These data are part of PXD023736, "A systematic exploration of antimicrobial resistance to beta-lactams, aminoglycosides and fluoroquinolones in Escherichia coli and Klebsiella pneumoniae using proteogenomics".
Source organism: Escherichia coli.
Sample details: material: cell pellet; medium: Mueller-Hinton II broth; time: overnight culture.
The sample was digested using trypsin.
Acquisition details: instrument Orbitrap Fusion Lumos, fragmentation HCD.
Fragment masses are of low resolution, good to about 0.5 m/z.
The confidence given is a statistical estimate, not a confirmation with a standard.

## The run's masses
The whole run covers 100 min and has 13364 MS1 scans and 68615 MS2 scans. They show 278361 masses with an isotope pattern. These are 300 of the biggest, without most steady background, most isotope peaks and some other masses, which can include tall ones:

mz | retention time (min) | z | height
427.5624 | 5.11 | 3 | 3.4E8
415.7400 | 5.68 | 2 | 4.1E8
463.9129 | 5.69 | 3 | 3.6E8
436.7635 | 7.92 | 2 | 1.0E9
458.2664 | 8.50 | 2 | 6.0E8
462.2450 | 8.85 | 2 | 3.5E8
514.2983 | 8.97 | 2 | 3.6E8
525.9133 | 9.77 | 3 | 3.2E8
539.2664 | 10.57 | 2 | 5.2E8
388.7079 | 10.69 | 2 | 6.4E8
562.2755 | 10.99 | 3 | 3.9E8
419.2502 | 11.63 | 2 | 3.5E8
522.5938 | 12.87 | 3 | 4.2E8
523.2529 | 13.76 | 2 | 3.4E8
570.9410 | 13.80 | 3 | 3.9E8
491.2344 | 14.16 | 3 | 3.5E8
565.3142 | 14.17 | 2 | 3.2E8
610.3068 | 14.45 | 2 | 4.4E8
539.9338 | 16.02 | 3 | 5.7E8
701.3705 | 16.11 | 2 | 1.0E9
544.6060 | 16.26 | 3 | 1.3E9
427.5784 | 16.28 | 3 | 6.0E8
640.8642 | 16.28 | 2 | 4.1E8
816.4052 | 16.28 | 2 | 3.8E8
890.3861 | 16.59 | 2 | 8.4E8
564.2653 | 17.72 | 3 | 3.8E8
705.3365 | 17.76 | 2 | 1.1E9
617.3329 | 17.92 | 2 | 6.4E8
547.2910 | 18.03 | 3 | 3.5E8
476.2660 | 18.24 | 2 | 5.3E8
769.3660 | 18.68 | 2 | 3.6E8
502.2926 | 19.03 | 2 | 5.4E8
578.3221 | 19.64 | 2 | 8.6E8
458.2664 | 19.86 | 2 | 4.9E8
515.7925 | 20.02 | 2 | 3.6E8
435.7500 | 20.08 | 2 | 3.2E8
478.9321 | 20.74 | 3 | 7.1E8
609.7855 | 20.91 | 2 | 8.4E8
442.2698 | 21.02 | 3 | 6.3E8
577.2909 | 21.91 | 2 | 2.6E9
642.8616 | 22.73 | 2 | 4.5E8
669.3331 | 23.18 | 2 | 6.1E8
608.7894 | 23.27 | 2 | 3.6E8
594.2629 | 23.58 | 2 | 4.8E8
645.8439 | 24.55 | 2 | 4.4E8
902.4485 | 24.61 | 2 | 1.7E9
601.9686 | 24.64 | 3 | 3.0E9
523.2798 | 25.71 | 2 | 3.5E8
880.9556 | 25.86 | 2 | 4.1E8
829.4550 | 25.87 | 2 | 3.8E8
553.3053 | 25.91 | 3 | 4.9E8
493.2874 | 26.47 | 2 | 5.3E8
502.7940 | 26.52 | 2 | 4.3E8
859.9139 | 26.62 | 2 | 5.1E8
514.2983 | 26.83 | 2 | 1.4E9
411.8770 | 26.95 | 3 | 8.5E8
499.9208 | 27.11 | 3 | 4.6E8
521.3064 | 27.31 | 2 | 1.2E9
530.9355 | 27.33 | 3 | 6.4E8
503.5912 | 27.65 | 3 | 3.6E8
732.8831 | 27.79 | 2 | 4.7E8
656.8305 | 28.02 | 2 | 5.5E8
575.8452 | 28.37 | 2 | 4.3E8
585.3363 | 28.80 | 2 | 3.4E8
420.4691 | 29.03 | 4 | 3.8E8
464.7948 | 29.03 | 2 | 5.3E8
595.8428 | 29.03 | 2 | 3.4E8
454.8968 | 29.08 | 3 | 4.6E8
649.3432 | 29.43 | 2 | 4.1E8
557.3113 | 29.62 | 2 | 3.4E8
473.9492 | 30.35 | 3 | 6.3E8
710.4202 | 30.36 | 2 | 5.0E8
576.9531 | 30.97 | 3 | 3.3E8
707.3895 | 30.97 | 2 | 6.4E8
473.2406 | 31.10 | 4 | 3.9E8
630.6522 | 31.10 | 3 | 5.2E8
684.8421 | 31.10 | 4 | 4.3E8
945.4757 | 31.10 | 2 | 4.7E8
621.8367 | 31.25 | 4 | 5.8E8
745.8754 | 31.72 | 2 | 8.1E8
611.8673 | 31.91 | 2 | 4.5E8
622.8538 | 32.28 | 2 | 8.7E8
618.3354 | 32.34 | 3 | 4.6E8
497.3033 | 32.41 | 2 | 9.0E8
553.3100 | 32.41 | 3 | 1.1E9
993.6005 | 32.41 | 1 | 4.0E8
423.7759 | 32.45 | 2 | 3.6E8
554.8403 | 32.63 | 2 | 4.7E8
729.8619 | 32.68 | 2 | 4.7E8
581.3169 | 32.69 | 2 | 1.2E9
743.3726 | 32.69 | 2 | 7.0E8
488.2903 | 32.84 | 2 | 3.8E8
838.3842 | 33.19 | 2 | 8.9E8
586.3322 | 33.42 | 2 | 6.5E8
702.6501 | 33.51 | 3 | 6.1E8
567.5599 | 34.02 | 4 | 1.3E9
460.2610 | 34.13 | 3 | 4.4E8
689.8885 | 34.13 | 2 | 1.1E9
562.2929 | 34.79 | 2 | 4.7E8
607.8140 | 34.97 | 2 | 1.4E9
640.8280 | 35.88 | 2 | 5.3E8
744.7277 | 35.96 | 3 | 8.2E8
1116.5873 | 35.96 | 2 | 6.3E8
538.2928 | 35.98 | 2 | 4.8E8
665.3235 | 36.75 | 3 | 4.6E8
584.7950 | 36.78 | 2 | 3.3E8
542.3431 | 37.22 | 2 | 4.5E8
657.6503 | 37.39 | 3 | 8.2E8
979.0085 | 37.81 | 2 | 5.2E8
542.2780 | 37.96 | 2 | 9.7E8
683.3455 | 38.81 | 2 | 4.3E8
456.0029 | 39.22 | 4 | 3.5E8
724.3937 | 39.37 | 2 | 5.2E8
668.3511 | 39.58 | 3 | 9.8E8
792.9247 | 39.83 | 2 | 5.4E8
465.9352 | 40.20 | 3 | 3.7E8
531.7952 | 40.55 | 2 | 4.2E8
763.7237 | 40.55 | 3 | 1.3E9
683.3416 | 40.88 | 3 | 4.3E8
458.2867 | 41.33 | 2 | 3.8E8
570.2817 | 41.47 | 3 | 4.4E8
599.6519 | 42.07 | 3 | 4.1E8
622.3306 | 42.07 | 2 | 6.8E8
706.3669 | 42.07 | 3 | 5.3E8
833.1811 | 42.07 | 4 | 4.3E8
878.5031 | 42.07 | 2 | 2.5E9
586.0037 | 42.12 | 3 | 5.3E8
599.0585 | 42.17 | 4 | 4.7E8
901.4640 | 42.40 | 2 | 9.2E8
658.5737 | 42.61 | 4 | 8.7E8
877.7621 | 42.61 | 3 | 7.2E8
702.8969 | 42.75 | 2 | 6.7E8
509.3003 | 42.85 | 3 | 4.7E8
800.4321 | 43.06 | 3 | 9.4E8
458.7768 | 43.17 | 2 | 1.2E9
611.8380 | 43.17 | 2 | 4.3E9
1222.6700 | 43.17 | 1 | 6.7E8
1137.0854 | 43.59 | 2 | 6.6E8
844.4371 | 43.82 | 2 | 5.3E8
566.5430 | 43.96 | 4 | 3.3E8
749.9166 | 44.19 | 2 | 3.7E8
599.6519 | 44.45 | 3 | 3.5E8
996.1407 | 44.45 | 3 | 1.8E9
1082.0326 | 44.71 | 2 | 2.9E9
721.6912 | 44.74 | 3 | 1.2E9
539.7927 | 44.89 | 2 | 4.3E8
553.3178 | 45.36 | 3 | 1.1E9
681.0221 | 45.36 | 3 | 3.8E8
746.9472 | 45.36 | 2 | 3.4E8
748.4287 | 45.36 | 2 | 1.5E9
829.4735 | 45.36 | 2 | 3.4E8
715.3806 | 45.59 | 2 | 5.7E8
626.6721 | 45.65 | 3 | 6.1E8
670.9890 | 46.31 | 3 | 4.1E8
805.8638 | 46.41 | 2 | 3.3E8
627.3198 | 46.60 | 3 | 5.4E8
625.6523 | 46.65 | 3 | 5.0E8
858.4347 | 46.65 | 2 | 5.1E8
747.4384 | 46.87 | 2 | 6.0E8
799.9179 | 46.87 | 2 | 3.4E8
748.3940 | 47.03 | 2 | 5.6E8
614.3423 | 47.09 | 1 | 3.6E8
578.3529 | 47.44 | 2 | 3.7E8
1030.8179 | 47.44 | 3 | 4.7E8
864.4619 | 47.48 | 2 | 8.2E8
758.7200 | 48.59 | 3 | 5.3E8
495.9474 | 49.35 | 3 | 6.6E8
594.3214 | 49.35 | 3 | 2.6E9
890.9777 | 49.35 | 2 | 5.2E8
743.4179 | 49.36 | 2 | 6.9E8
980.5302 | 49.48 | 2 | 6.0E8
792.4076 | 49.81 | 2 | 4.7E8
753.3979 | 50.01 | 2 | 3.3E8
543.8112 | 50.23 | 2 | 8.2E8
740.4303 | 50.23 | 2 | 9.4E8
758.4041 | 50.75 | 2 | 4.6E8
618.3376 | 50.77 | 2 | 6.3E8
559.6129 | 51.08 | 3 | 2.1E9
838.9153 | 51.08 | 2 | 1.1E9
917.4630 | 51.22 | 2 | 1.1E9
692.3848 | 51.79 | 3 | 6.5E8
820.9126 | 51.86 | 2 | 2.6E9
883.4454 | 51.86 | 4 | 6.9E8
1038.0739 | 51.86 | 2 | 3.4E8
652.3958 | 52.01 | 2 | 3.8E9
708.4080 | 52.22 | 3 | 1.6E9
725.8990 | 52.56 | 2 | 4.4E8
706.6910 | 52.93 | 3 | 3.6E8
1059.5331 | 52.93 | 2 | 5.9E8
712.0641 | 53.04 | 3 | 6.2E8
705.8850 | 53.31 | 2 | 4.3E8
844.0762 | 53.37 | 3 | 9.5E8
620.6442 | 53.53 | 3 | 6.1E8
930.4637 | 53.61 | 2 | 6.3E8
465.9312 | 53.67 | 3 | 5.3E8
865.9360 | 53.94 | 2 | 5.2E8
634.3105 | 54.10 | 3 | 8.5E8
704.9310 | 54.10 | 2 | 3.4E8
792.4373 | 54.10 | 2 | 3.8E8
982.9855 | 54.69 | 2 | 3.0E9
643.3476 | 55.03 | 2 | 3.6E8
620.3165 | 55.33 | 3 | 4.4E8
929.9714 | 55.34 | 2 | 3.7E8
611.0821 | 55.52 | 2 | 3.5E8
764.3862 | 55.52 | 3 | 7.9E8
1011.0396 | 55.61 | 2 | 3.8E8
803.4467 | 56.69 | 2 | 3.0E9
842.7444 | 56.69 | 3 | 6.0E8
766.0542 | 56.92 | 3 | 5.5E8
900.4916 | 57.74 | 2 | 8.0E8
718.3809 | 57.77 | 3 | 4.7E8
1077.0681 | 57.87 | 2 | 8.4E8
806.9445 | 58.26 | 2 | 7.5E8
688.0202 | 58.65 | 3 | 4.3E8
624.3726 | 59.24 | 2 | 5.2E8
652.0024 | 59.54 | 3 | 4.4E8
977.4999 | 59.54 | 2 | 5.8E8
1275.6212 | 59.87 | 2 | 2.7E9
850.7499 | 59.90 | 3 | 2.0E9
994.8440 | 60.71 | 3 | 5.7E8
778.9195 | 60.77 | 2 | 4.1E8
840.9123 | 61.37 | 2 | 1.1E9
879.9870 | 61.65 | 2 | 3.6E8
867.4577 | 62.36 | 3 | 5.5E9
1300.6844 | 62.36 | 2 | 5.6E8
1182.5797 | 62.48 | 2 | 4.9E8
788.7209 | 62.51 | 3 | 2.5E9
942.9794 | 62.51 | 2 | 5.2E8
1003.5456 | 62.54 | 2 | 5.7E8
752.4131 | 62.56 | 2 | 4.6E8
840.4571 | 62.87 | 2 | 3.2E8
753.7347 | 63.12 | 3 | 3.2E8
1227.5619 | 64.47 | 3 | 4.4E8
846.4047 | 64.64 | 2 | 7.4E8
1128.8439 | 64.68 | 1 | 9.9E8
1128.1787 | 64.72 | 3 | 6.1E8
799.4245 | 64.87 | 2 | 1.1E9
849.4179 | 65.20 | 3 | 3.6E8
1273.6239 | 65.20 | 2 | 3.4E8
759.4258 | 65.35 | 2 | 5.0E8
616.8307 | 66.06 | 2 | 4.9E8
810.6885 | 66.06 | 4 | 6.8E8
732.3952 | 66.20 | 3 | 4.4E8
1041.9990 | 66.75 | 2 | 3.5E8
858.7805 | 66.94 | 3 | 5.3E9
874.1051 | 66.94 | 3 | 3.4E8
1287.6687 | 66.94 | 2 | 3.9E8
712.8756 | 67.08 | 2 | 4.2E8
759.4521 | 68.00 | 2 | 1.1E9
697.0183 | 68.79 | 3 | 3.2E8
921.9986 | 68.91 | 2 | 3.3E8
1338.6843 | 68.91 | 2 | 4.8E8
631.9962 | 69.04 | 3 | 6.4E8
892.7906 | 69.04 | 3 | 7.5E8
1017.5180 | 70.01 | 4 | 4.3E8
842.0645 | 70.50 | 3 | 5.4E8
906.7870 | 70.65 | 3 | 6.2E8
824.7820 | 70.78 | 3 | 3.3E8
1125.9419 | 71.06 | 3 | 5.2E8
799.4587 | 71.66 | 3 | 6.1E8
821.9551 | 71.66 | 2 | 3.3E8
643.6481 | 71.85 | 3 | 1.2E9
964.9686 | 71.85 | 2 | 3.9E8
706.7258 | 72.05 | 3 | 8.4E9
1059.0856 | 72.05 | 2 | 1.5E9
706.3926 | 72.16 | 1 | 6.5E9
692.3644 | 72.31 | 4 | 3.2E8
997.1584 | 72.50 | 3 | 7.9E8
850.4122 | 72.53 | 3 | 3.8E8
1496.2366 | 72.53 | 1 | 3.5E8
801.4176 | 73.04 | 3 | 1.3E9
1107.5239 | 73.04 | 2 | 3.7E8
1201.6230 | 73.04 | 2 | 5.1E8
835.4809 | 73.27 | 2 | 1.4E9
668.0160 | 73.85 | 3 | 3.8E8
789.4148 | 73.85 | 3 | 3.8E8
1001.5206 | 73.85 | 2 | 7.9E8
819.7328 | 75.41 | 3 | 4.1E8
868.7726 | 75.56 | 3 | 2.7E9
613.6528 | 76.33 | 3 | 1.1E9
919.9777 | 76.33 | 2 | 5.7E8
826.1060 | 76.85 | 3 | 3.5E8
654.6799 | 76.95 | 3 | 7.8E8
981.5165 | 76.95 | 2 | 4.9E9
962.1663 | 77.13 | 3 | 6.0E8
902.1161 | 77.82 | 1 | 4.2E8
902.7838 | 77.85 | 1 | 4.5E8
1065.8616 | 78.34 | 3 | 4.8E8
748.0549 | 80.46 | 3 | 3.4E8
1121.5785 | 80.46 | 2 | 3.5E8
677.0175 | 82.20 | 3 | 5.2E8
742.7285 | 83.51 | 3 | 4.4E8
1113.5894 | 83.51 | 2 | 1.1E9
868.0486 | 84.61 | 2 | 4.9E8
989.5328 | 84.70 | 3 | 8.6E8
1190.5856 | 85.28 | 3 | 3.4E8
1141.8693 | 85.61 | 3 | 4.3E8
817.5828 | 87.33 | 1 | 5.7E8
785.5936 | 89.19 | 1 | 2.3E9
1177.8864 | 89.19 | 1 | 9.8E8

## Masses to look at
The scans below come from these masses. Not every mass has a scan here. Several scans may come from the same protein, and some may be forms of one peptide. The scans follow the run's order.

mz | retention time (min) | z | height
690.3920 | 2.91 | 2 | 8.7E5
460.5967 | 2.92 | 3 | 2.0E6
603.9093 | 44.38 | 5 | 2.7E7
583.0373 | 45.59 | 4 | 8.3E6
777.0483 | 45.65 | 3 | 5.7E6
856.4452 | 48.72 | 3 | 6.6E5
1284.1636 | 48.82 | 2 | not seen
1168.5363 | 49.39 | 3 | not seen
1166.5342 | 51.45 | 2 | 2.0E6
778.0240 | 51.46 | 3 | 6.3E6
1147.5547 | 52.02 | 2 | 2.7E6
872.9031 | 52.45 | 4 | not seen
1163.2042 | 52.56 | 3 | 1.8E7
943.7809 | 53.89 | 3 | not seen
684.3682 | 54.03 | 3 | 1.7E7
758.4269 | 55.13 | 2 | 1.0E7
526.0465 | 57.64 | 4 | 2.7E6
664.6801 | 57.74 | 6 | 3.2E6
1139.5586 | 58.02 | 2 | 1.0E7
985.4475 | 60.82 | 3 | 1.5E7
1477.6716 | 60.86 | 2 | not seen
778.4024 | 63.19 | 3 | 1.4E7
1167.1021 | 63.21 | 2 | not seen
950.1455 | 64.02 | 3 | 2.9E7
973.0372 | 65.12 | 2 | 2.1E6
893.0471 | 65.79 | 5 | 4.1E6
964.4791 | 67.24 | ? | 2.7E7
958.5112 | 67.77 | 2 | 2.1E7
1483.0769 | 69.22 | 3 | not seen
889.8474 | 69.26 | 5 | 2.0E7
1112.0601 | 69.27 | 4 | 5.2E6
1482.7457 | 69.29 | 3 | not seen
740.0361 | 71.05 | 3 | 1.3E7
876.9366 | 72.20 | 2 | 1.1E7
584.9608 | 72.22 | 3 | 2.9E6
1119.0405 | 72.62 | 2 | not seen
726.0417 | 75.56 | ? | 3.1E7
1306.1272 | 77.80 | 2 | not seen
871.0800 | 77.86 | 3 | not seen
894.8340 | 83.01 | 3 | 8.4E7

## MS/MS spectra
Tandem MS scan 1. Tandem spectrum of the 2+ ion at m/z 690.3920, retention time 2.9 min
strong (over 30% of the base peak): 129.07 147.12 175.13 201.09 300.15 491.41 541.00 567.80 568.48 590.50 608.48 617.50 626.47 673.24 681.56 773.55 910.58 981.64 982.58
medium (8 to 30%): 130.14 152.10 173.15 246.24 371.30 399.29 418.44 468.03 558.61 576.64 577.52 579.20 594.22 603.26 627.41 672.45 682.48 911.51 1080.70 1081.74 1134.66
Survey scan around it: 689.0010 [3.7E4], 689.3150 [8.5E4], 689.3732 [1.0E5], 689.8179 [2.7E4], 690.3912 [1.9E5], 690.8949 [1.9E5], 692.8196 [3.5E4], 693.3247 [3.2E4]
Suggested sequence: AEVVAHGRGEKVK (99%)
What each peak is: y1-18 (129.07) | y1 (147.12) | a2 (173.15) | b2 (201.09) | y2 (246.24) | b3 (300.15) | a4 (371.30) | b4 (399.29) | y9^2 (491.41) | y10^2 (541.00) | y11^2 (590.50) | b12^2 (617.50) | p-18^2 (681.56) | y7 (773.55) | y8 (910.58) | y8 M+1 (911.51) | y9 (981.64) | y9 M+1 (982.58) | y10 (1080.70) | y10 M+1 (1081.74) | b11 (1134.66)

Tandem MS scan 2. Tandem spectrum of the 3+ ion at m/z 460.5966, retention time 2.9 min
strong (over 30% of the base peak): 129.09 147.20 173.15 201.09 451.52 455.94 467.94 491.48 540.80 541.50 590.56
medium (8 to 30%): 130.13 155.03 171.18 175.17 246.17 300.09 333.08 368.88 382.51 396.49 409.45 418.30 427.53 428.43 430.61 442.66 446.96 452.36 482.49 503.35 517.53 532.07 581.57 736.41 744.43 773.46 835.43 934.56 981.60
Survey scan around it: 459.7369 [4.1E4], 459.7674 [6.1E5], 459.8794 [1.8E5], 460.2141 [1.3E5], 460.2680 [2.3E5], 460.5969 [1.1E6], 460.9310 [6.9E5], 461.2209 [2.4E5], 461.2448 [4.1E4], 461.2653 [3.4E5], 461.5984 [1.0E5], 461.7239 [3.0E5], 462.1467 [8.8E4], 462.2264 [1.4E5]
The same neutral mass as scan 1, at another charge and at about the same time. Shared peaks include scan 1's b3, y1, y2, y7, y9, y9^2, y10^2 and y11^2.
Suggested sequence: AEVVAHGRGEKVK (99%)
What each peak is: y1-18 (129.09) | y1 (147.20) | a2 (173.15) | b2 (201.09) | y2 (246.17) | b3 (300.09) | b7^2 (333.08) | y8-18^2 (446.96) | y8^2 (455.94) | y9-18^2 (482.49) | y9^2 (491.48) | y4 (503.35) | y10-18^2 (532.07) | y10^2 (540.80) | y11-18^2 (581.57) | y11^2 (590.56) | y7 (773.46) | y9 (981.60)

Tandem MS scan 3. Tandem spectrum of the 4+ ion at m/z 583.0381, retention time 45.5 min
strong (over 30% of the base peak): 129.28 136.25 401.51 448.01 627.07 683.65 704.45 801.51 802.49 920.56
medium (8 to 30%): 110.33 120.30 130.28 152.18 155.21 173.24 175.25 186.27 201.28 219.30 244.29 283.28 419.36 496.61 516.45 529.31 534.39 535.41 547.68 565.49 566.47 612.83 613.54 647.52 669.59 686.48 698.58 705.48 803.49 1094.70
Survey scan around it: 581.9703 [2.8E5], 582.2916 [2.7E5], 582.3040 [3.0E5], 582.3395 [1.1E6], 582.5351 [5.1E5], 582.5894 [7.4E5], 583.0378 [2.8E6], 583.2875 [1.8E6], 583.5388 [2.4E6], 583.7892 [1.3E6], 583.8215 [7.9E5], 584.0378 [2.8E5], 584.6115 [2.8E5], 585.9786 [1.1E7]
Suggested sequence: SDKFGEGRDPYLYPGLDIMR (99%)
What each peak is: immonium F (120.30) | immonium Y (136.25) | y1 (175.25) | y7^2 (401.51) | y3 (419.36) | y4-18 (516.45) | y4 (534.39) | b11^2 (627.07) | y5 (647.52) | y11^2 (669.59) | b12^2 (683.65) | y6-18 (686.48) | y6 (704.45) | y6 M+1 (705.48) | y7 (801.51) | y7 M+1 (802.49)

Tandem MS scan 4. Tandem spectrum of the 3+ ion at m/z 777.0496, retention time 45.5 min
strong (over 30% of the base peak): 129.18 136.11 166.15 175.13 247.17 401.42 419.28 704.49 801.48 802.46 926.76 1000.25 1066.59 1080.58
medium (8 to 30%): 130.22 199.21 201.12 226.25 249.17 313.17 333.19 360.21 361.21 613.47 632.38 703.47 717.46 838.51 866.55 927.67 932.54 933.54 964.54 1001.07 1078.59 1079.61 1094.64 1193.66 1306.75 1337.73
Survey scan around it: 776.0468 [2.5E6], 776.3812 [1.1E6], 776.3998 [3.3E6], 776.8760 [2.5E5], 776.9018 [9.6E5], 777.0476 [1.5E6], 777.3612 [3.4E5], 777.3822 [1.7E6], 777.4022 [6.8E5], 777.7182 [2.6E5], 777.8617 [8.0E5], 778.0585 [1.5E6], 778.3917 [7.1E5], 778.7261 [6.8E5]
The same neutral mass as scan 3, in a different charge state and at about the same time. Shared peaks include scan 3's y1, y3, y6 and y7.
Suggested sequence: SDKFGEGRDPYLYPGLDIMR (90%)
What each peak is: immonium Y (136.11) | b3^2 (166.15) | y1 (175.13) | b3-18 (313.17) | y7^2 or y3-18 (401.42) | y3 (419.28) | y6 (704.49) | y7 (801.48) | y7 M+1 (802.46) | y16^2 (926.76) | y8 (964.54) | y17^2 (1000.25) | y11 (1337.73)

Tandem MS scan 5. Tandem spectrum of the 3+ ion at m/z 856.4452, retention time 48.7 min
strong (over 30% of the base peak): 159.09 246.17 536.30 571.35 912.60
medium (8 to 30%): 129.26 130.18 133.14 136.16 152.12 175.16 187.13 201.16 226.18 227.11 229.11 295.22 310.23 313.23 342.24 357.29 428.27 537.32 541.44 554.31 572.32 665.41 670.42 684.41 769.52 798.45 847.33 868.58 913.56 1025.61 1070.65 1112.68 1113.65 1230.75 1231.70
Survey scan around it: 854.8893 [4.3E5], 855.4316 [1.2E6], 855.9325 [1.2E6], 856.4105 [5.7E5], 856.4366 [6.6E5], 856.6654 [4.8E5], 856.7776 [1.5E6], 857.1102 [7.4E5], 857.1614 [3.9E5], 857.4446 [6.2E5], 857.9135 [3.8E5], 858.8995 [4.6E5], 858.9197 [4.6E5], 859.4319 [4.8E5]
Suggested sequence: KGEILEVVSDC(cam)PQSINNIPLDAR (99%)
What each peak is: y1 (175.16) | y2 (246.17) | b4 (428.27) | b5 (541.44) | y5-17 (554.31) | y5 (571.35) | y5 M+1 (572.32) | b6 (670.42) | y6 (684.41) | b7 (769.52) | y7 (798.45) | b8 (868.58) | y8 (912.60) | y8 M+1 (913.56) | y9 (1025.61) | b10 (1070.65) | y10 (1112.68) | y10 M+1 (1113.65) | b11 (1230.75) | b11 M+1 (1231.70)

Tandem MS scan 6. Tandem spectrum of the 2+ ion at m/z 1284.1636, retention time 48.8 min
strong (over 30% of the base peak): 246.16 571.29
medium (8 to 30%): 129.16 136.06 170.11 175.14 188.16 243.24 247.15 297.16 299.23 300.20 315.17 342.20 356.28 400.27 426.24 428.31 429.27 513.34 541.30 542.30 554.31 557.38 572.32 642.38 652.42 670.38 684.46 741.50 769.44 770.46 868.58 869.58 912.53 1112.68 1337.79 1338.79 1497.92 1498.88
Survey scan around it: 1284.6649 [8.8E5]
The same neutral mass as scan 5, in a different charge state and at about the same time. Recurring here: scan 5's b7, b8, y1, y2, y5, y6, y8 and y10.
Suggested sequence: KGEILEVVSDC(cam)PQSINNIPLDAR (99%)
What each peak is: y1 (175.14) | y2 (246.16) | b3-18 (297.16) | b3 (315.17) | a4 (400.27) | b4 (428.31) | b4 M+1 (429.27) | a5 (513.34) | b5 (541.30) | y5-17 (554.31) | y5 (571.29) | y5 M+1 (572.32) | a6 (642.38) | b6-18 (652.42) | b6 (670.38) | y6 (684.46) | a7 (741.50) | b7 (769.44) | b7 M+1 (770.46) | b8 (868.58) | y8 (912.53) | y10 (1112.68) | y12 (1337.79) | y12 M+1 (1338.79) | y13 (1497.92) | y13 M+1 (1498.88)

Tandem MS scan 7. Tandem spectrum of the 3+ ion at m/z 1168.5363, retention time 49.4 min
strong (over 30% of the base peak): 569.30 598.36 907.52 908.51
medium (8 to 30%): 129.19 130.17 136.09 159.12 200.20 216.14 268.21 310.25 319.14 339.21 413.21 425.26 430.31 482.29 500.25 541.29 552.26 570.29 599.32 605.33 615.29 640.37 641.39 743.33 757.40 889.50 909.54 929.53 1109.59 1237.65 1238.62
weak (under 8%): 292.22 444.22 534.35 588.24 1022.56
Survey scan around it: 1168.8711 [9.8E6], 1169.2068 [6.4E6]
Suggested sequence: SQGNM(ox)AVTYKPLSDSDWQELGASDPGLASGDYK (90%)
What each peak is: y1-18 (129.19) | immonium Y (136.09) | immonium W (159.12) | b2 (216.14) | y2-18 (292.22) | y2 (310.25) | y3 (425.26) | y4 (482.29) | b5 (534.35) | y5-17 (552.26) | y5 (569.30) | y5 M+1 (570.29) | b6-17 (588.24) | b6 (605.33) | y6 (640.37) | y6 M+1 (641.39) | y9-18 (889.50) | y9 (907.52) | y9 M+1 (908.51) | y10 (1022.56) | y11 (1109.59) | y13 (1237.65) | y13 M+1 (1238.62)

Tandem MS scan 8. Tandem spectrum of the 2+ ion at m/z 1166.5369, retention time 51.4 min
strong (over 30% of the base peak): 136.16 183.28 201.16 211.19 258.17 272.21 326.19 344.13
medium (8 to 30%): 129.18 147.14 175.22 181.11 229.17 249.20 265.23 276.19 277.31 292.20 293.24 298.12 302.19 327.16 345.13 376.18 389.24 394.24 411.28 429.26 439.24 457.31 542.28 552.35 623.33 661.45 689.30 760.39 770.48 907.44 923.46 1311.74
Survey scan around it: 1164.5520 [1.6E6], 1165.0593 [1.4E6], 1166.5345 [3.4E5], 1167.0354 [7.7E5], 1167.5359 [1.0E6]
Suggested sequence: EVDIYQGDTPFC(cam)HFAYIEK (99%)
What each peak is: y1-18 (129.18) | immonium Y (136.16) | y1 (147.14) | a2 (201.16) | b2-18 (211.19) | b2 (229.17) | y2-18 (258.17) | y2 (276.19) | b3-18 (326.19) | b3 (344.13) | y3 (389.24) | a4 (429.26) | b4-18 (439.24) | b4 (457.31) | y4 (552.35) | y5 (623.33) | y6 (770.48) | y7 (907.44) | y10 (1311.74)

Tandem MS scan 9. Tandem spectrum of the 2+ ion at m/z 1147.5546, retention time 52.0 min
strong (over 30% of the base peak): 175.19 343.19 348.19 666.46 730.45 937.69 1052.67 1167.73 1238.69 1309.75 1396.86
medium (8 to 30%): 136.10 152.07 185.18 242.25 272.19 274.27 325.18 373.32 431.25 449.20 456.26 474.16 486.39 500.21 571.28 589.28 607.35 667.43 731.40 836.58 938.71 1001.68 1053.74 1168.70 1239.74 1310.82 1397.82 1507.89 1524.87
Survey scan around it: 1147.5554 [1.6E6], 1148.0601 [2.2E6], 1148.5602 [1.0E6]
Suggested sequence: ASTTMDVQSAADDTGLPM(ox)LVVR (90%)
What each peak is: y1 (175.19) | b3-18 (242.25) | y2 (274.27) | b4-18 (343.19) | y3 (373.32) | b5-18 (474.16) | y4 (486.39) | b6-18 (589.28) | b6 (607.35) | y6 (730.45) | y6 M+1 (731.40) | y9 (1001.68)

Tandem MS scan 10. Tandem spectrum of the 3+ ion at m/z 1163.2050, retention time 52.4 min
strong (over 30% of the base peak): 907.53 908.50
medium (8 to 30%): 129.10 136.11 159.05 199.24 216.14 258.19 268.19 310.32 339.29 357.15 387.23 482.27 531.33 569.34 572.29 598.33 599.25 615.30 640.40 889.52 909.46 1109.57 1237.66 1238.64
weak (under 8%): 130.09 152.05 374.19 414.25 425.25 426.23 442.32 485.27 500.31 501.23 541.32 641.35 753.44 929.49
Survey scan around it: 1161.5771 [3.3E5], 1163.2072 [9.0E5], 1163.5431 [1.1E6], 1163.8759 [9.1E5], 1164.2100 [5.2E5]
Against scan 7, this peptide measures about 15.99 Da lighter. The peaks in common include scan 7's y2, y3, y4, y5, y6, y9, y11 and y13.
Suggested sequence: SQGNMAVTYKPLSDSDWQELGASDPGLASGDYK (90%)
What each peak is: y1-18 (129.10) | immonium Y (136.11) | immonium W (159.05) | b2 (216.14) | y2 (310.32) | b4 (387.23) | y3 (425.25) | y4 (482.27) | b5-18 (500.31) | y5 (569.34) | b6-17 (572.29) | y6 (640.40) | y6 M+1 (641.35) | y7 (753.44) | y9-18 (889.52) | y9 (907.53) | y9 M+1 (908.50) | y11 (1109.57) | y13 (1237.66) | y13 M+1 (1238.64)

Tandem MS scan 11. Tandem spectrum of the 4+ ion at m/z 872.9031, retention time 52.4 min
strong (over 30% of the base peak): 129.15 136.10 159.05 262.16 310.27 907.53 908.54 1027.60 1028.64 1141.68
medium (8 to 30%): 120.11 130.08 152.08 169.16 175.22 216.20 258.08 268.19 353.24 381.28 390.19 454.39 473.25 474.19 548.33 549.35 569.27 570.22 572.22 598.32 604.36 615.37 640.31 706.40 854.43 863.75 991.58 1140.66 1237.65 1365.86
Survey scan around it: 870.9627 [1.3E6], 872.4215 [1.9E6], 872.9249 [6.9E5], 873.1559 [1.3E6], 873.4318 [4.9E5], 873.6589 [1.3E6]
Suggested sequence: SQGN(deam)MAVTYKPLSDSDWQELGASDPGLASGDYK (30%) / SQGNMAVTYKPLSDSDWQELGASDPGLASGDYK with an M+1 precursor (25%)
A deamidated peptide is hard to tell from a heavier isotope of the unmodified one.
What each peak is (best match): y1-18 (129.15) | immonium Y (136.10) | immonium W (159.05) | b2 (216.20) | y2 (310.27) | y9^2 (454.39) | y5 (569.27) | b6-18 (572.22) | y6 (640.31) | y9 (907.53) | y9 M+1 (908.54) | y13 (1237.65)

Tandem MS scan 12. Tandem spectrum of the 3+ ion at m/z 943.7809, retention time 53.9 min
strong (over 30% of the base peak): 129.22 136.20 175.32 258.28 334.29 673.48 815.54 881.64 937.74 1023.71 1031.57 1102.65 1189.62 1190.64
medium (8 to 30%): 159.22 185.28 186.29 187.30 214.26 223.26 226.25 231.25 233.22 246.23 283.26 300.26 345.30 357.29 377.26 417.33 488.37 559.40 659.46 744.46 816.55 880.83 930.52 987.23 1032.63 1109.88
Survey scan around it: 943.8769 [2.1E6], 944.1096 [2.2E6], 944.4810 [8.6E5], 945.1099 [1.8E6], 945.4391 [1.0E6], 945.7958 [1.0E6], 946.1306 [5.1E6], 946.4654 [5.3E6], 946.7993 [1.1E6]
Suggested sequence: YSTEMMNVISAGLDKSATDAANAAQNR (99%)
What each peak is: immonium Y (136.20) | y1 (175.32) | a2 (223.26) | b2-18 (233.22) | b3-18 (334.29) | y3 (417.33) | y4 (488.37) | y5 (559.40) | y13^2 (659.46) | y6 (673.48) | y7 (744.46) | y8 (815.54) | y8 M+1 (816.55) | y18^2 (880.83) | y9 (930.52) | y19^2 (937.74) | y20^2 (987.23) | y10 (1031.57) | y10 M+1 (1032.63) | y11 (1102.65) | y22^2 (1109.88) | y12 (1189.62) | y12 M+1 (1190.64)

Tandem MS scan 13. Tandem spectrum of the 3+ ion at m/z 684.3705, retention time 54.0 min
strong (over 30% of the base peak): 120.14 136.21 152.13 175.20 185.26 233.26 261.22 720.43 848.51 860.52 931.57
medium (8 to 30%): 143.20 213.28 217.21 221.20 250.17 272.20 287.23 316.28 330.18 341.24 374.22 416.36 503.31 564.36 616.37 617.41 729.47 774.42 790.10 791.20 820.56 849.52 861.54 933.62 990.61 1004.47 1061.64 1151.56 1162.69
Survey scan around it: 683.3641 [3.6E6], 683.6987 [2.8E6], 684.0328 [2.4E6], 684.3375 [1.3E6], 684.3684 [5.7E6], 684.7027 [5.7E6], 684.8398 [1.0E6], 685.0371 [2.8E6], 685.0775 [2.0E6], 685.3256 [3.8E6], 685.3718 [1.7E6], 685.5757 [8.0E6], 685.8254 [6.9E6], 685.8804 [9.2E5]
Suggested sequence: FLIVTDEATANMLTDKLR (90%)
What each peak is: immonium F (120.14) | y1 (175.20) | a2 (233.26) | b2 (261.22) | b3 (374.22) | y3 (416.36) | y14^2 (790.10) | y8 or b9 (990.61) | y9 or b10 (1061.64) | y10 (1162.69)

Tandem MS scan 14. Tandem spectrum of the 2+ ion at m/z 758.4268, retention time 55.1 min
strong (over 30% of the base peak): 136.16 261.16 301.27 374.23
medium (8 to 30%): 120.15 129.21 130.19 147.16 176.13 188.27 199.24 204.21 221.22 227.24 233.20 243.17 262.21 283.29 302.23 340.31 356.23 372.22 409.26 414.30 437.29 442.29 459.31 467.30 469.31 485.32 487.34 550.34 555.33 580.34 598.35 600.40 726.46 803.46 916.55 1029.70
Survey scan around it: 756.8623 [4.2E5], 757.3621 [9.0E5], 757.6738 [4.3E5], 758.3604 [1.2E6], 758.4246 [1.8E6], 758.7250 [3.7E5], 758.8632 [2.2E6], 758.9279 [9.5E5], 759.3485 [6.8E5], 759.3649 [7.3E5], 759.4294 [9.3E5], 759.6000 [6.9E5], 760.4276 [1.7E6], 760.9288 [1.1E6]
Suggested sequence: MELLLLSNSTLPGK (99%)
What each peak is: y1-18 (129.21) | y1 (147.16) | y2 (204.21) | a2 (233.20) | b2-18 (243.17) | b2 (261.16) | y3-18 (283.29) | y3 (301.27) | b3-18 (356.23) | b3 (374.23) | y4 (414.30) | a4 (459.31) | b4-18 (469.31) | b4 (487.34) | b5 (600.40) | y8 (803.46) | y9 (916.55) | y10 (1029.70)

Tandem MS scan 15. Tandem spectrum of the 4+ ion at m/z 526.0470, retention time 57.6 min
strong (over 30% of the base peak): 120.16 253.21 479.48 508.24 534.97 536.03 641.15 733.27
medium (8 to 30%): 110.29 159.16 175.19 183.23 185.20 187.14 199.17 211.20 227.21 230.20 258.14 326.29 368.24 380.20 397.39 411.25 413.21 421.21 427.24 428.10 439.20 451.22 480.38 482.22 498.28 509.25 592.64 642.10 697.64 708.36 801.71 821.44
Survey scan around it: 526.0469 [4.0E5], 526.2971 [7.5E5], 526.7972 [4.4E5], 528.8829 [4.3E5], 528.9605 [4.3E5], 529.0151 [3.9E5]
Suggested sequence: AWLEHALPLIAEQLQGRR (99%)
What each peak is: immonium H (110.29) | immonium W (159.16) | y1 (175.19) | a2 (230.20) | b2 (258.14) | b7^2 (411.25) | y8^2 (479.48) | b4-18 (482.22) | y4-18 (498.28) | y14^3 (534.97) | y9^2 (536.03) | y10^2 (592.64) | y11^2 (641.15) | y12^2 (697.64) | b6 (708.36) | y13^2 (733.27) | y14^2 (801.71) | b7 (821.44)

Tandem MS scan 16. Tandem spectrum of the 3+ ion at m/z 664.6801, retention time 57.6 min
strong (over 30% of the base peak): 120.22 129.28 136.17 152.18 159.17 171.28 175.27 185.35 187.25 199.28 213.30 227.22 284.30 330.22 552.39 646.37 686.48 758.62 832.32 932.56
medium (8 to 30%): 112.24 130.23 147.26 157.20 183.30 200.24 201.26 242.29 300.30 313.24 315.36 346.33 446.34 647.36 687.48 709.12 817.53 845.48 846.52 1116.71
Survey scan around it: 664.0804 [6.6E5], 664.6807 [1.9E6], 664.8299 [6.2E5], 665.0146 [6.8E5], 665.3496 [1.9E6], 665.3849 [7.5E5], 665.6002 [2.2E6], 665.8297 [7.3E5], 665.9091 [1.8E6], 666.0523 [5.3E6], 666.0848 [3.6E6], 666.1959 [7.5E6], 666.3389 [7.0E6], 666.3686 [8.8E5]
Suggested sequence: VVTLSGFVESQAQAEEAVK (90%)
What each peak is: immonium F (120.22) | y1-18 (129.28) | y1 (147.26) | y3^2 (159.17) | a2 (171.28) | b2 (199.28) | b3 (300.30) | y4 (446.34) | y6 (646.37) | b7-18 (686.48) | b7-18 M+1 (687.48) | y8 (845.48) | b9 (932.56)

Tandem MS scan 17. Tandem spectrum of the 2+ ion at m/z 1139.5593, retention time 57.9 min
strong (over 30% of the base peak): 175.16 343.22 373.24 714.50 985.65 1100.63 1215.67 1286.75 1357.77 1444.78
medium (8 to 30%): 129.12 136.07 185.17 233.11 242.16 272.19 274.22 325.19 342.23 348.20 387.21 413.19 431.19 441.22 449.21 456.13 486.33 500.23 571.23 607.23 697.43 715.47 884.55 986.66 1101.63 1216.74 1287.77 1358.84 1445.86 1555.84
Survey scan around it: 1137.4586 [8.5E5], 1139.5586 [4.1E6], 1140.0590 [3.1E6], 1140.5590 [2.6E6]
Against scan 9, this peptide measures about 15.99 Da lighter. Recurring here: that scan's b6, y1, y2, y3 and y4. Shifted by that mass: scan 9's y6 to 714.50, y9 to 985.65.
Suggested sequence: ASTTMDVQSAADDTGLPMLVVR (99%)
What each peak is: y1 (175.16) | b3-18 (242.16) | y2 (274.22) | b4-18 (343.22) | y3 (373.24) | y4 (486.33) | b6 (607.23) | y6-17 (697.43) | y6 (714.50) | y6 M+1 (715.47) | y8 (884.55) | y9 (985.65) | y9 M+1 (986.66) | y10 (1100.63) | y10 M+1 (1101.63) | y11 (1215.67) | y11 M+1 (1216.74) | y12 (1286.75) | y12 M+1 (1287.77) | y13 (1357.77) | y13 M+1 (1358.84) | y14 (1444.78) | y14 M+1 (1445.86) | y15-17 (1555.84)

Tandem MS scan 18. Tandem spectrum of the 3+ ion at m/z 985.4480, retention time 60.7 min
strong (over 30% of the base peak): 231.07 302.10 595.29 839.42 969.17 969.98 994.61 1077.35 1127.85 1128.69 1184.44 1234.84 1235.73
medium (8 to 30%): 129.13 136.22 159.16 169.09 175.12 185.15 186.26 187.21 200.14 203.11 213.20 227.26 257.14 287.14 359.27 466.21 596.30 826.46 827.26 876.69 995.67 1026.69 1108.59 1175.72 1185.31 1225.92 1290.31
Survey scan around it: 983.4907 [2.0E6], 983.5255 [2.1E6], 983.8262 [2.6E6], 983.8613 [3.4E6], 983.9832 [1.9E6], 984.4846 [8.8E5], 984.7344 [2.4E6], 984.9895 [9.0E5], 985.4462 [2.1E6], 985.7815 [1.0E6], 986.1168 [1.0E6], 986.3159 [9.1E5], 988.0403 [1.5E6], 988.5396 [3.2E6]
Suggested sequence: DDAGQTLTTDWVQWNRLDEDEQYR (99%)
What each peak is: immonium Y (136.22) | immonium W (159.16) | y1 (175.12) | a2 (203.11) | b2 (231.07) | b3 (302.10) | b4 (359.27) | y3 (466.21) | y4 (595.29) | y4 M+1 (596.30) | y12^2 (826.46) | y6 (839.42) | y14^2 (969.17) | y15^2 (1026.69) | y16^2 (1077.35) | y17^2 (1127.85) | y18^2 (1184.44) | y19^2 (1234.84)

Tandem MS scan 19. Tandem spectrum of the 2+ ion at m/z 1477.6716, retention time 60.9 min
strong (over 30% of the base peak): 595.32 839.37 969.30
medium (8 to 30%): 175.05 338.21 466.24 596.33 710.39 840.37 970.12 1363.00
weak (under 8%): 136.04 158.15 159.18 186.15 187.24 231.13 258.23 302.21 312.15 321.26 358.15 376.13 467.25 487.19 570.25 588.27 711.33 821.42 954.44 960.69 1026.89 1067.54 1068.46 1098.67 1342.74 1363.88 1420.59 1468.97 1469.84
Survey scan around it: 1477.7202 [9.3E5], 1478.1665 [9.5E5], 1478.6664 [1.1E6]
Same neutral mass as scan 18, in a different charge state and at about the same time. Recurring here: that scan's b2, b3, y1, y3, y4, y6 and y14^2.
Suggested sequence: DDAGQTLTTDWVQWNRLDEDEQYR (90%)
What each peak is: immonium Y (136.04) | y1-17 (158.15) | y1 (175.05) | b2 (231.13) | b3 (302.21) | y2-17 (321.26) | y2 (338.21) | y3 (466.24) | y3 M+1 (467.25) | b5 (487.19) | b6-18 (570.25) | b6 (588.27) | y4 (595.32) | y4 M+1 (596.33) | y5 (710.39) | y5 M+1 (711.33) | y6-18 (821.42) | y6 (839.37) | y6 M+1 (840.37) | y7 (954.44) | y14^2 (969.30) | y8 (1067.54) | y22^2 (1363.00)

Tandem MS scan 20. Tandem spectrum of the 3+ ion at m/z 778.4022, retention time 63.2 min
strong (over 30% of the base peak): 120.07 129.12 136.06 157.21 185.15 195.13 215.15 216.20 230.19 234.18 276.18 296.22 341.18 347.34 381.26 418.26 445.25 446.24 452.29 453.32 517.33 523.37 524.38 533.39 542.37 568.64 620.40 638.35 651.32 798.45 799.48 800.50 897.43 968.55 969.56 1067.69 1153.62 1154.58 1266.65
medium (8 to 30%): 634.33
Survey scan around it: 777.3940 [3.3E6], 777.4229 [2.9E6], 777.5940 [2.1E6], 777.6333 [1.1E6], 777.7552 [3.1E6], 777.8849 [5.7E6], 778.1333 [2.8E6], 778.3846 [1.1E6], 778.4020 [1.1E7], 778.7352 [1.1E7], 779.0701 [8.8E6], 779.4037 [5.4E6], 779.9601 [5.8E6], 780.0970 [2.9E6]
Suggested sequence: GHTLTQSQNDALVAVFQAAFSK (99%)
What each peak is: immonium F (120.07) | y1-18 (129.12) | b2 (195.13) | y2 (234.18) | b3 (296.22) | y3 (381.26) | y4 (452.29) | y5 (523.37) | y5 M+1 (524.38) | b6-18 (620.40) | b6 (638.35) | y6 (651.32) | y7 (798.45) | y7 M+1 (799.48) | y8 (897.43) | y9 (968.55) | y9 M+1 (969.56) | y10 (1067.69) | b11 (1153.62) | b11 M+1 (1154.58) | b12 (1266.65)

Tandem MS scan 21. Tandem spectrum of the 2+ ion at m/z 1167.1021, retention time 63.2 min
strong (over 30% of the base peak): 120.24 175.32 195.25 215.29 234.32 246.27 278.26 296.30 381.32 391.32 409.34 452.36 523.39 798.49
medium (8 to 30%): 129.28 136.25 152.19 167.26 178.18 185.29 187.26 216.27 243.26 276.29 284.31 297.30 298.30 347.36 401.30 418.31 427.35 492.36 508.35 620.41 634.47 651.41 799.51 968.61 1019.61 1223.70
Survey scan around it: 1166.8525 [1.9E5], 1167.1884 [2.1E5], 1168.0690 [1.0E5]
The same neutral mass as scan 20, in a different charge state and at about the same time. Shared peaks include scan 20's b3, y2, y3, y4, y5, y6, y7 and y9.
Suggested sequence: GHTLTQSQNDALVAVFQAAFSK (90%)
What each peak is: immonium F (120.24) | y1-18 (129.28) | a2 (167.26) | b2-17 (178.18) | b2 (195.25) | y2 (234.32) | b3-18 (278.26) | b3 (296.30) | y3 (381.32) | b4-18 (391.32) | b4 (409.34) | y4 (452.36) | b5-18 (492.36) | y5 (523.39) | b6-18 (620.41) | y6 (651.41) | y7 (798.49) | y9 (968.61) | y19^2 (1019.61)

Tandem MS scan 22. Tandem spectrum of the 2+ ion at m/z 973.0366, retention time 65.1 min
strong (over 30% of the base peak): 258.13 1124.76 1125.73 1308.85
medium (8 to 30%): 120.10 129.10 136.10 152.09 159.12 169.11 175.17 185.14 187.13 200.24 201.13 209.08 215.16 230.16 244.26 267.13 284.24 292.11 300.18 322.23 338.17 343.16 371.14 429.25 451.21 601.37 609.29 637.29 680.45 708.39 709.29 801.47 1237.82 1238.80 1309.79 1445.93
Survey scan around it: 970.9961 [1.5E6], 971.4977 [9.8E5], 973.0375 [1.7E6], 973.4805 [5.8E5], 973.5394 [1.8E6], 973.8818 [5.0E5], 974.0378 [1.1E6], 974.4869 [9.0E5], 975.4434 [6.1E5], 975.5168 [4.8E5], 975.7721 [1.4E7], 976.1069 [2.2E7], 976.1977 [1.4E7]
Against scan 15, this peptide measures about 156.10 Da lighter. Recurring here: that scan's b2, b6 and y1.
Suggested sequence: AWLEHALPLIAEQLQGR (99%)
What each peak is: immonium W (159.12) | y1 (175.17) | y2-17 (215.16) | a2 (230.16) | b2 (258.13) | a3 or y3-17 (343.16) | b3 (371.14) | y5 (601.37) | a5 (609.29) | b5 (637.29) | a6 (680.45) | b6 (708.39) | b6 M+1 (709.29) | y7 (801.47) | y10 (1124.76) | y10 M+1 (1125.73) | y11 (1237.82) | y11 M+1 (1238.80) | y12 (1308.85) | y12 M+1 (1309.79) | y13 (1445.93)

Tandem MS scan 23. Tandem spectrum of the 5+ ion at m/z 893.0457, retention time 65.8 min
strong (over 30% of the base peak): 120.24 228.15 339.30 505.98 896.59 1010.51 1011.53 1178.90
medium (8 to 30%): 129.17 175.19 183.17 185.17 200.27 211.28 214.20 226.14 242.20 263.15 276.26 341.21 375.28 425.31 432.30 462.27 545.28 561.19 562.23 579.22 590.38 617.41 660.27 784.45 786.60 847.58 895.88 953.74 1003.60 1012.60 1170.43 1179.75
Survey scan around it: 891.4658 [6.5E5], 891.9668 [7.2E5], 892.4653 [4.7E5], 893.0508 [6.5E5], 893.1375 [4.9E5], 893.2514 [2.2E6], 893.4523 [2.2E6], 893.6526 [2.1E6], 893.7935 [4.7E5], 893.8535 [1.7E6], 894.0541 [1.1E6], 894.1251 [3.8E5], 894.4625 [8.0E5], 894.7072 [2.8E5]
Suggested sequence: TTNDM(ox)PIVDPQGFDALNLFPLQINPHFTNALPEGHKGETR (90%)
What each peak is: immonium F (120.24) | y1 (175.19) | b2-18 (185.17) | y2 (276.26) | b4 (432.30) | y4 (462.27) | y9^2 (505.98) | b5-18 (561.19) | b5-17 or y10^2 (562.23) | b5 (579.22) | y5 (590.38) | y7 (784.45) | y15^2 (847.58) | y16^2 (895.88) | b9 (1003.60) | y9 (1010.51) | y9 M+1 (1011.53) | y21^2 (1178.90)

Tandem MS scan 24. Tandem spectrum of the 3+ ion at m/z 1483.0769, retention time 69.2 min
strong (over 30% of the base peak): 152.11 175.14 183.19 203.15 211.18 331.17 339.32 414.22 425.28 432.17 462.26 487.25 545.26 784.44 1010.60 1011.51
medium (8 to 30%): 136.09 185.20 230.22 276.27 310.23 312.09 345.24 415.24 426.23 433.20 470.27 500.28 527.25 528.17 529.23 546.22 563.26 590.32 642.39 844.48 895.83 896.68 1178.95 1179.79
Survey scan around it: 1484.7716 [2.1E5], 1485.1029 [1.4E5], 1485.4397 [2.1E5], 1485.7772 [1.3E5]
Suggested sequence: TTNDMPIVDPQGFDALNLFPLQINPHFTNALPEGHKGETR with an M+2 precursor (75%) / TTNDMPIVDPQGFDALNLFPLQIN(deam)PHFTNALPEGHKGETR with an M+1 precursor (5%)
A deamidated peptide is hard to tell from a heavier isotope of the unmodified one.
What each peak is (best match): y1 (175.14) | b2-18 (185.20) | b2 (203.15) | y2 (276.27) | b4-18 (414.22) | b4 (432.17) | b4 M+1 (433.20) | y4 (462.26) | b5-18 (545.26) | b5 (563.26) | y5 (590.32) | y7 (784.44) | a8 (844.48) | y9 (1010.60) | y9 M+1 (1011.51) | y21^2 (1178.95)

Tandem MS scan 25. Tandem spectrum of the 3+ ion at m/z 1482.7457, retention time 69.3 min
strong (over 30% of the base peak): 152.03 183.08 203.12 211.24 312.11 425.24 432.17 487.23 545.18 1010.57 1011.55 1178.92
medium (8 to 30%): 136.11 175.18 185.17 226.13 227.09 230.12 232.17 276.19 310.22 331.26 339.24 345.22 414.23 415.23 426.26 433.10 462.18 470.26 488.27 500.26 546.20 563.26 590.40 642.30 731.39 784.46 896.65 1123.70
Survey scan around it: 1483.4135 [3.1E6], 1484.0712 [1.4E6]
Suggested sequence: TTNDMPIVDPQGFDALNLFPLQINPHFTNALPEGHKGETR with an M+1 precursor (60%) / TTNDMPIVDPQGFDALNLFPLQINPHFTN(deam)ALPEGHKGETR (20%)
A deamidated peptide is hard to tell from a heavier isotope of the unmodified one.
What each peak is (best match): y1 (175.18) | b2-18 (185.17) | b2 (203.12) | y2 (276.19) | b4-18 (414.23) | b4 (432.17) | b4 M+1 (433.10) | y4 (462.18) | b5-18 (545.18) | b5 (563.26) | y5 (590.40) | b6-18 (642.30) | y7 (784.46) | y9 (1010.57) | y9 M+1 (1011.55) | y10 (1123.70) | y21^2 (1178.92)

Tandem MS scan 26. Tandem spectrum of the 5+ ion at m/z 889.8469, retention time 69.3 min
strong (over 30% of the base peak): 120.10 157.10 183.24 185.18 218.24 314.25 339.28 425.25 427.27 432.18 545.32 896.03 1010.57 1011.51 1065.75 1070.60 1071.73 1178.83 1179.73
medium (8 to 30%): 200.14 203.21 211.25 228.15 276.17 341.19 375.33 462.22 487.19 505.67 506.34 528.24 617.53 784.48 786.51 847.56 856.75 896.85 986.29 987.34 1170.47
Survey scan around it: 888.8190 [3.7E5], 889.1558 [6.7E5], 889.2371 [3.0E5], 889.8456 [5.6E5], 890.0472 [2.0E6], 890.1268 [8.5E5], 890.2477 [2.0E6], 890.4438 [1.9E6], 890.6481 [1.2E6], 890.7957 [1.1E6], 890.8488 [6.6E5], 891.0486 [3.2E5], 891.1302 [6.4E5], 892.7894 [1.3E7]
Compared with scan 23, the neutral mass is about 15.99 Da lighter. The peaks in common include scan 23's y2, y4, y7, y9, y9^2, y15^2, y16^2 and y21^2.
Suggested sequence: TTNDMPIVDPQGFDALNLFPLQINPHFTNALPEGHKGETR (90%)
What each peak is: immonium F (120.10) | y1-18 (157.10) | b2-18 (185.18) | b2 or y3^2 (203.21) | y2 (276.17) | b4 (432.18) | y4 (462.22) | y9^2 (505.67) | y7 (784.48) | y21^3 (786.51) | y15^2 (847.56) | y16^2 (896.03) | y9 (1010.57) | y9 M+1 (1011.51) | y21^2 (1178.83)

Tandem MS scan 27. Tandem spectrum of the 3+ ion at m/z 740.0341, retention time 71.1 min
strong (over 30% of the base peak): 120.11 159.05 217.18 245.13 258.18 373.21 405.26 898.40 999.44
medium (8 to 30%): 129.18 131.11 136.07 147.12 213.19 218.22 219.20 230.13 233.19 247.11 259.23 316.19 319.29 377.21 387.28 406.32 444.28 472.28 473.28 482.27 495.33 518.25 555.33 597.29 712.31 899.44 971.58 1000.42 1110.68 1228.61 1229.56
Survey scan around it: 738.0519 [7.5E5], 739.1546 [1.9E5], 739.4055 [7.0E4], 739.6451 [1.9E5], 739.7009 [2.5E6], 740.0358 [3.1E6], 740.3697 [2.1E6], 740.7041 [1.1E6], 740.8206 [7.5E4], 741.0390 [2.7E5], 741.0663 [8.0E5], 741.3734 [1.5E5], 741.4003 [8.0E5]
Suggested sequence: SAVFIPFAGVTQTWDDYTAK with an M+1 precursor (90%)
What each peak is: immonium F (120.11) | y1-18 (129.18) | a2 (131.11) | immonium Y (136.07) | y1 (147.12) | a3 (230.13) | b3 (258.18) | y3 (319.29) | a4 (377.21) | b4-18 (387.28) | b4 (405.26) | b4 M+1 (406.32) | y4 (482.27) | b10^2 (495.33) | b5 (518.25) | y5 (597.29) | y6 (712.31) | y7 (898.40) | y7 M+1 (899.44) | b10-18 or y17-18^2 (971.58) | y8 (999.44) | y8 M+1 (1000.42) | y10 (1228.61) | y10 M+1 (1229.56)

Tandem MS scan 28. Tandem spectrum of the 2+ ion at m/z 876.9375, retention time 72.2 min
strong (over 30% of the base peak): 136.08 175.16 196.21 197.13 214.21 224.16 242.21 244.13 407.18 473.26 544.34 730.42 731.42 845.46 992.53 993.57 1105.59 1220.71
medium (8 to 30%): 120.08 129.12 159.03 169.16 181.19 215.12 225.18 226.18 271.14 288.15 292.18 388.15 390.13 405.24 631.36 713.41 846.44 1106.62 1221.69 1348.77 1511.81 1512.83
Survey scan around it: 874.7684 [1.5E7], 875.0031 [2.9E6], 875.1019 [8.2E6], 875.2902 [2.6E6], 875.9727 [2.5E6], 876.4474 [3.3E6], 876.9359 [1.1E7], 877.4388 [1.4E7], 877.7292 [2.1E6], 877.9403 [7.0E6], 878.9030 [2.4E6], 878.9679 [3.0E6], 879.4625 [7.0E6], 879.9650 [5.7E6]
Suggested sequence: QLYQDIFDWAGQLR (99%)
What each peak is: immonium F (120.08) | immonium Y (136.08) | immonium W (159.03) | y1 (175.16) | a2 (214.21) | b2-18 (224.16) | b2 (242.21) | y2-17 (271.14) | y2 (288.15) | b3-17 (388.15) | b3 (405.24) | y4 (473.26) | y5 (544.34) | b5-17 (631.36) | y6-17 (713.41) | y6 (730.42) | y6 M+1 (731.42) | y7 (845.46) | y7 M+1 (846.44) | y8 (992.53) | y8 M+1 (993.57) | y9 (1105.59) | y9 M+1 (1106.62) | y10 (1220.71) | y10 M+1 (1221.69) | y11 (1348.77) | y12 (1511.81)

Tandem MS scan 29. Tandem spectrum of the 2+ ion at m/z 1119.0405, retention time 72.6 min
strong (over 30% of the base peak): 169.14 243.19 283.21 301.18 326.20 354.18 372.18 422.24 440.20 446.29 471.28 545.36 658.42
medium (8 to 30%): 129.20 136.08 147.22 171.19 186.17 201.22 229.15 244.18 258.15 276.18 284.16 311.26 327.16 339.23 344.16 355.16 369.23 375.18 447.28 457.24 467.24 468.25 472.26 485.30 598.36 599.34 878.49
Suggested sequence: EGNALMQDLEEEGYLVGLEK (90%)
What each peak is: y1-18 (129.20) | immonium Y (136.08) | y1 (147.22) | b2-18 (169.14) | y2-18 (258.15) | y2 (276.18) | b3-18 (283.21) | b3 (301.18) | a4 (344.16) | b4-18 (354.18) | b4 (372.18) | y4 (446.29) | y4 M+1 (447.28) | a5 (457.24) | b5-18 (467.24) | b5 (485.30) | y5 (545.36) | b6-18 (598.36) | y6 (658.42) | y8 (878.49)

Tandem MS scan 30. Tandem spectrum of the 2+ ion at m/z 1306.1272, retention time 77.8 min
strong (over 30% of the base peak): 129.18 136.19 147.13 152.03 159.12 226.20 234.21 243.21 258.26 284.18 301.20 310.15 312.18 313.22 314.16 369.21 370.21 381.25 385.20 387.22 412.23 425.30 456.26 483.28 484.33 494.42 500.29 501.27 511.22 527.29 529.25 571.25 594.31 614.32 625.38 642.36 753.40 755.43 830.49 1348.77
Suggested sequence: EAWNQANQSGAMGDLTALQMIFSK (90%)
What each peak is: y1-18 (129.18) | y1 (147.13) | immonium W (159.12) | y2 (234.21) | b3-18 (369.21) | y3 (381.25) | b3 (387.22) | b4-18 (483.28) | y4 (494.42) | y5 (625.38) | y6 (753.40)

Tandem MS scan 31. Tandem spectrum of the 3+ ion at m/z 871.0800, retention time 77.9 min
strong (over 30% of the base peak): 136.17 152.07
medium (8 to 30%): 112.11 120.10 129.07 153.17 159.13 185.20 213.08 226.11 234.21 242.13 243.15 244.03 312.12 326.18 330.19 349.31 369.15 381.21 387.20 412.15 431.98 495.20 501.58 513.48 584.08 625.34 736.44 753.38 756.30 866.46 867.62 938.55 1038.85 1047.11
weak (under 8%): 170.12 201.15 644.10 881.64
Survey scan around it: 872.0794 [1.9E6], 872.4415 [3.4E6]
The same neutral mass as scan 30, at another charge and at about the same time. Shared peaks include scan 30's b3, y2, y3, y5 and y6.
Suggested sequence: EAWNQANQSGAMGDLTALQMIFSK (90%)
What each peak is: immonium F (120.10) | y1-18 (129.07) | immonium W (159.13) | b2 (201.15) | y2 (234.21) | b3-18 (369.15) | y3 (381.21) | b3 (387.20) | y5 (625.34) | y6-17 (736.44) | y6 (753.38) | y7 (866.46) | y20-18^2 (1047.11)

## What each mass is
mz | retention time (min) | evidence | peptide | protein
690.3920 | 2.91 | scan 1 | AEVVAHGRGEKVK | rplU
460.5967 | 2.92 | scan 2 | AEVVAHGRGEKVK | rplU
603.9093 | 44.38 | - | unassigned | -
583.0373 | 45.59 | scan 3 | SDKFGEGRDPYLYPGLDIMR | fic
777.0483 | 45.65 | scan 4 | SDKFGEGRDPYLYPGLDIMR | fic
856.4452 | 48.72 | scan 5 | KGEILEVVSDC(cam)PQSINNIPLDAR | yedF
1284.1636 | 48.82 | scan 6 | KGEILEVVSDC(cam)PQSINNIPLDAR | yedF
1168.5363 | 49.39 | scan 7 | SQGNM(ox)AVTYKPLSDSDWQELGASDPGLASGDYK | bamC
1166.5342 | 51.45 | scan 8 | EVDIYQGDTPFC(cam)HFAYIEK | fic
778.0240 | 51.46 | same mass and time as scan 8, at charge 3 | EVDIYQGDTPFC(cam)HFAYIEK | fic
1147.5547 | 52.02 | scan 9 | ASTTMDVQSAADDTGLPM(ox)LVVR | bamC
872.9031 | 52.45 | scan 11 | SQGN(deam)MAVTYKPLSDSDWQELGASDPGLASGDYK (only a guess) | bamC, if the peptide is right
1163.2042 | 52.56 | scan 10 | SQGNMAVTYKPLSDSDWQELGASDPGLASGDYK | bamC
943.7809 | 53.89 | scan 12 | YSTEMMNVISAGLDKSATDAANAAQNR | bamC
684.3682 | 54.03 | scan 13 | FLIVTDEATANMLTDKLR | ygfZ
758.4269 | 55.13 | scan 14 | MELLLLSNSTLPGK | pepE
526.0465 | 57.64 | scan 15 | AWLEHALPLIAEQLQGRR | pepE
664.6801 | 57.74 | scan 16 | VVTLSGFVESQAQAEEAVK | osmY
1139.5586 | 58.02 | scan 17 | ASTTMDVQSAADDTGLPMLVVR | bamC
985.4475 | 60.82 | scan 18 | DDAGQTLTTDWVQWNRLDEDEQYR | bamC
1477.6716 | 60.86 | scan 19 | DDAGQTLTTDWVQWNRLDEDEQYR | bamC
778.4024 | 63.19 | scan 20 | GHTLTQSQNDALVAVFQAAFSK | bamC
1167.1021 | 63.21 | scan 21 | GHTLTQSQNDALVAVFQAAFSK | bamC
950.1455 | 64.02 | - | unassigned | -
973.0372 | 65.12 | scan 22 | AWLEHALPLIAEQLQGR | pepE
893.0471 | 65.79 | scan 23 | TTNDM(ox)PIVDPQGFDALNLFPLQINPHFTNALPEGHKGETR | pepE
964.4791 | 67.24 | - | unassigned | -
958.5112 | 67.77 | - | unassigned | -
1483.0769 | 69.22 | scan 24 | TTNDMPIVDPQGFDALNLFPLQINPHFTNALPEGHKGETR with an M+2 precursor (uncertain) | pepE, if the peptide is right
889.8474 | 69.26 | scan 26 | TTNDMPIVDPQGFDALNLFPLQINPHFTNALPEGHKGETR | pepE
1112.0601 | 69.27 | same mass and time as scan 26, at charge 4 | TTNDMPIVDPQGFDALNLFPLQINPHFTNALPEGHKGETR | pepE
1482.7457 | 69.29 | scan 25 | TTNDMPIVDPQGFDALNLFPLQINPHFTNALPEGHKGETR with an M+1 precursor (uncertain) | pepE, if the peptide is right
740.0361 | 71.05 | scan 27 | SAVFIPFAGVTQTWDDYTAK with an M+1 precursor | pepE
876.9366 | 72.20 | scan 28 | QLYQDIFDWAGQLR | fic
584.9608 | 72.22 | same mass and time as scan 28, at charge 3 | QLYQDIFDWAGQLR | fic
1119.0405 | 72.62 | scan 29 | EGNALMQDLEEEGYLVGLEK | fic
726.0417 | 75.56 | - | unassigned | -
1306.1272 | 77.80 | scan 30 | EAWNQANQSGAMGDLTALQMIFSK | fic
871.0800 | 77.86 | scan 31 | EAWNQANQSGAMGDLTALQMIFSK | fic
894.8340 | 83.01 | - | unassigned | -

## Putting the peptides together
- Scans 3, 4, 8, 28, 29, 30 and 31: 5 peptides of Probable protein adenylyltransferase Fic (fic, P20605). These scans cover residues 2-21, 65-117 and 168-191 of its 200 residues.
- Scans 7, 9, 10, 12, 17, 18, 19, 20 and 21: 5 peptides of Outer membrane protein assembly factor BamC (bamC, P0A903). These scans cover residues 135-158, 197-245, 272-304 and 323-344 of its 344 residues. Scan 11 may belong here too.
- Scans 14, 15, 22, 23, 26 and 27: 5 peptides of Peptidase E (pepE, P0A7C7). These scans cover residues 1-52 and 132-171 of its 229 residues. Scans 24 and 25 may belong here too.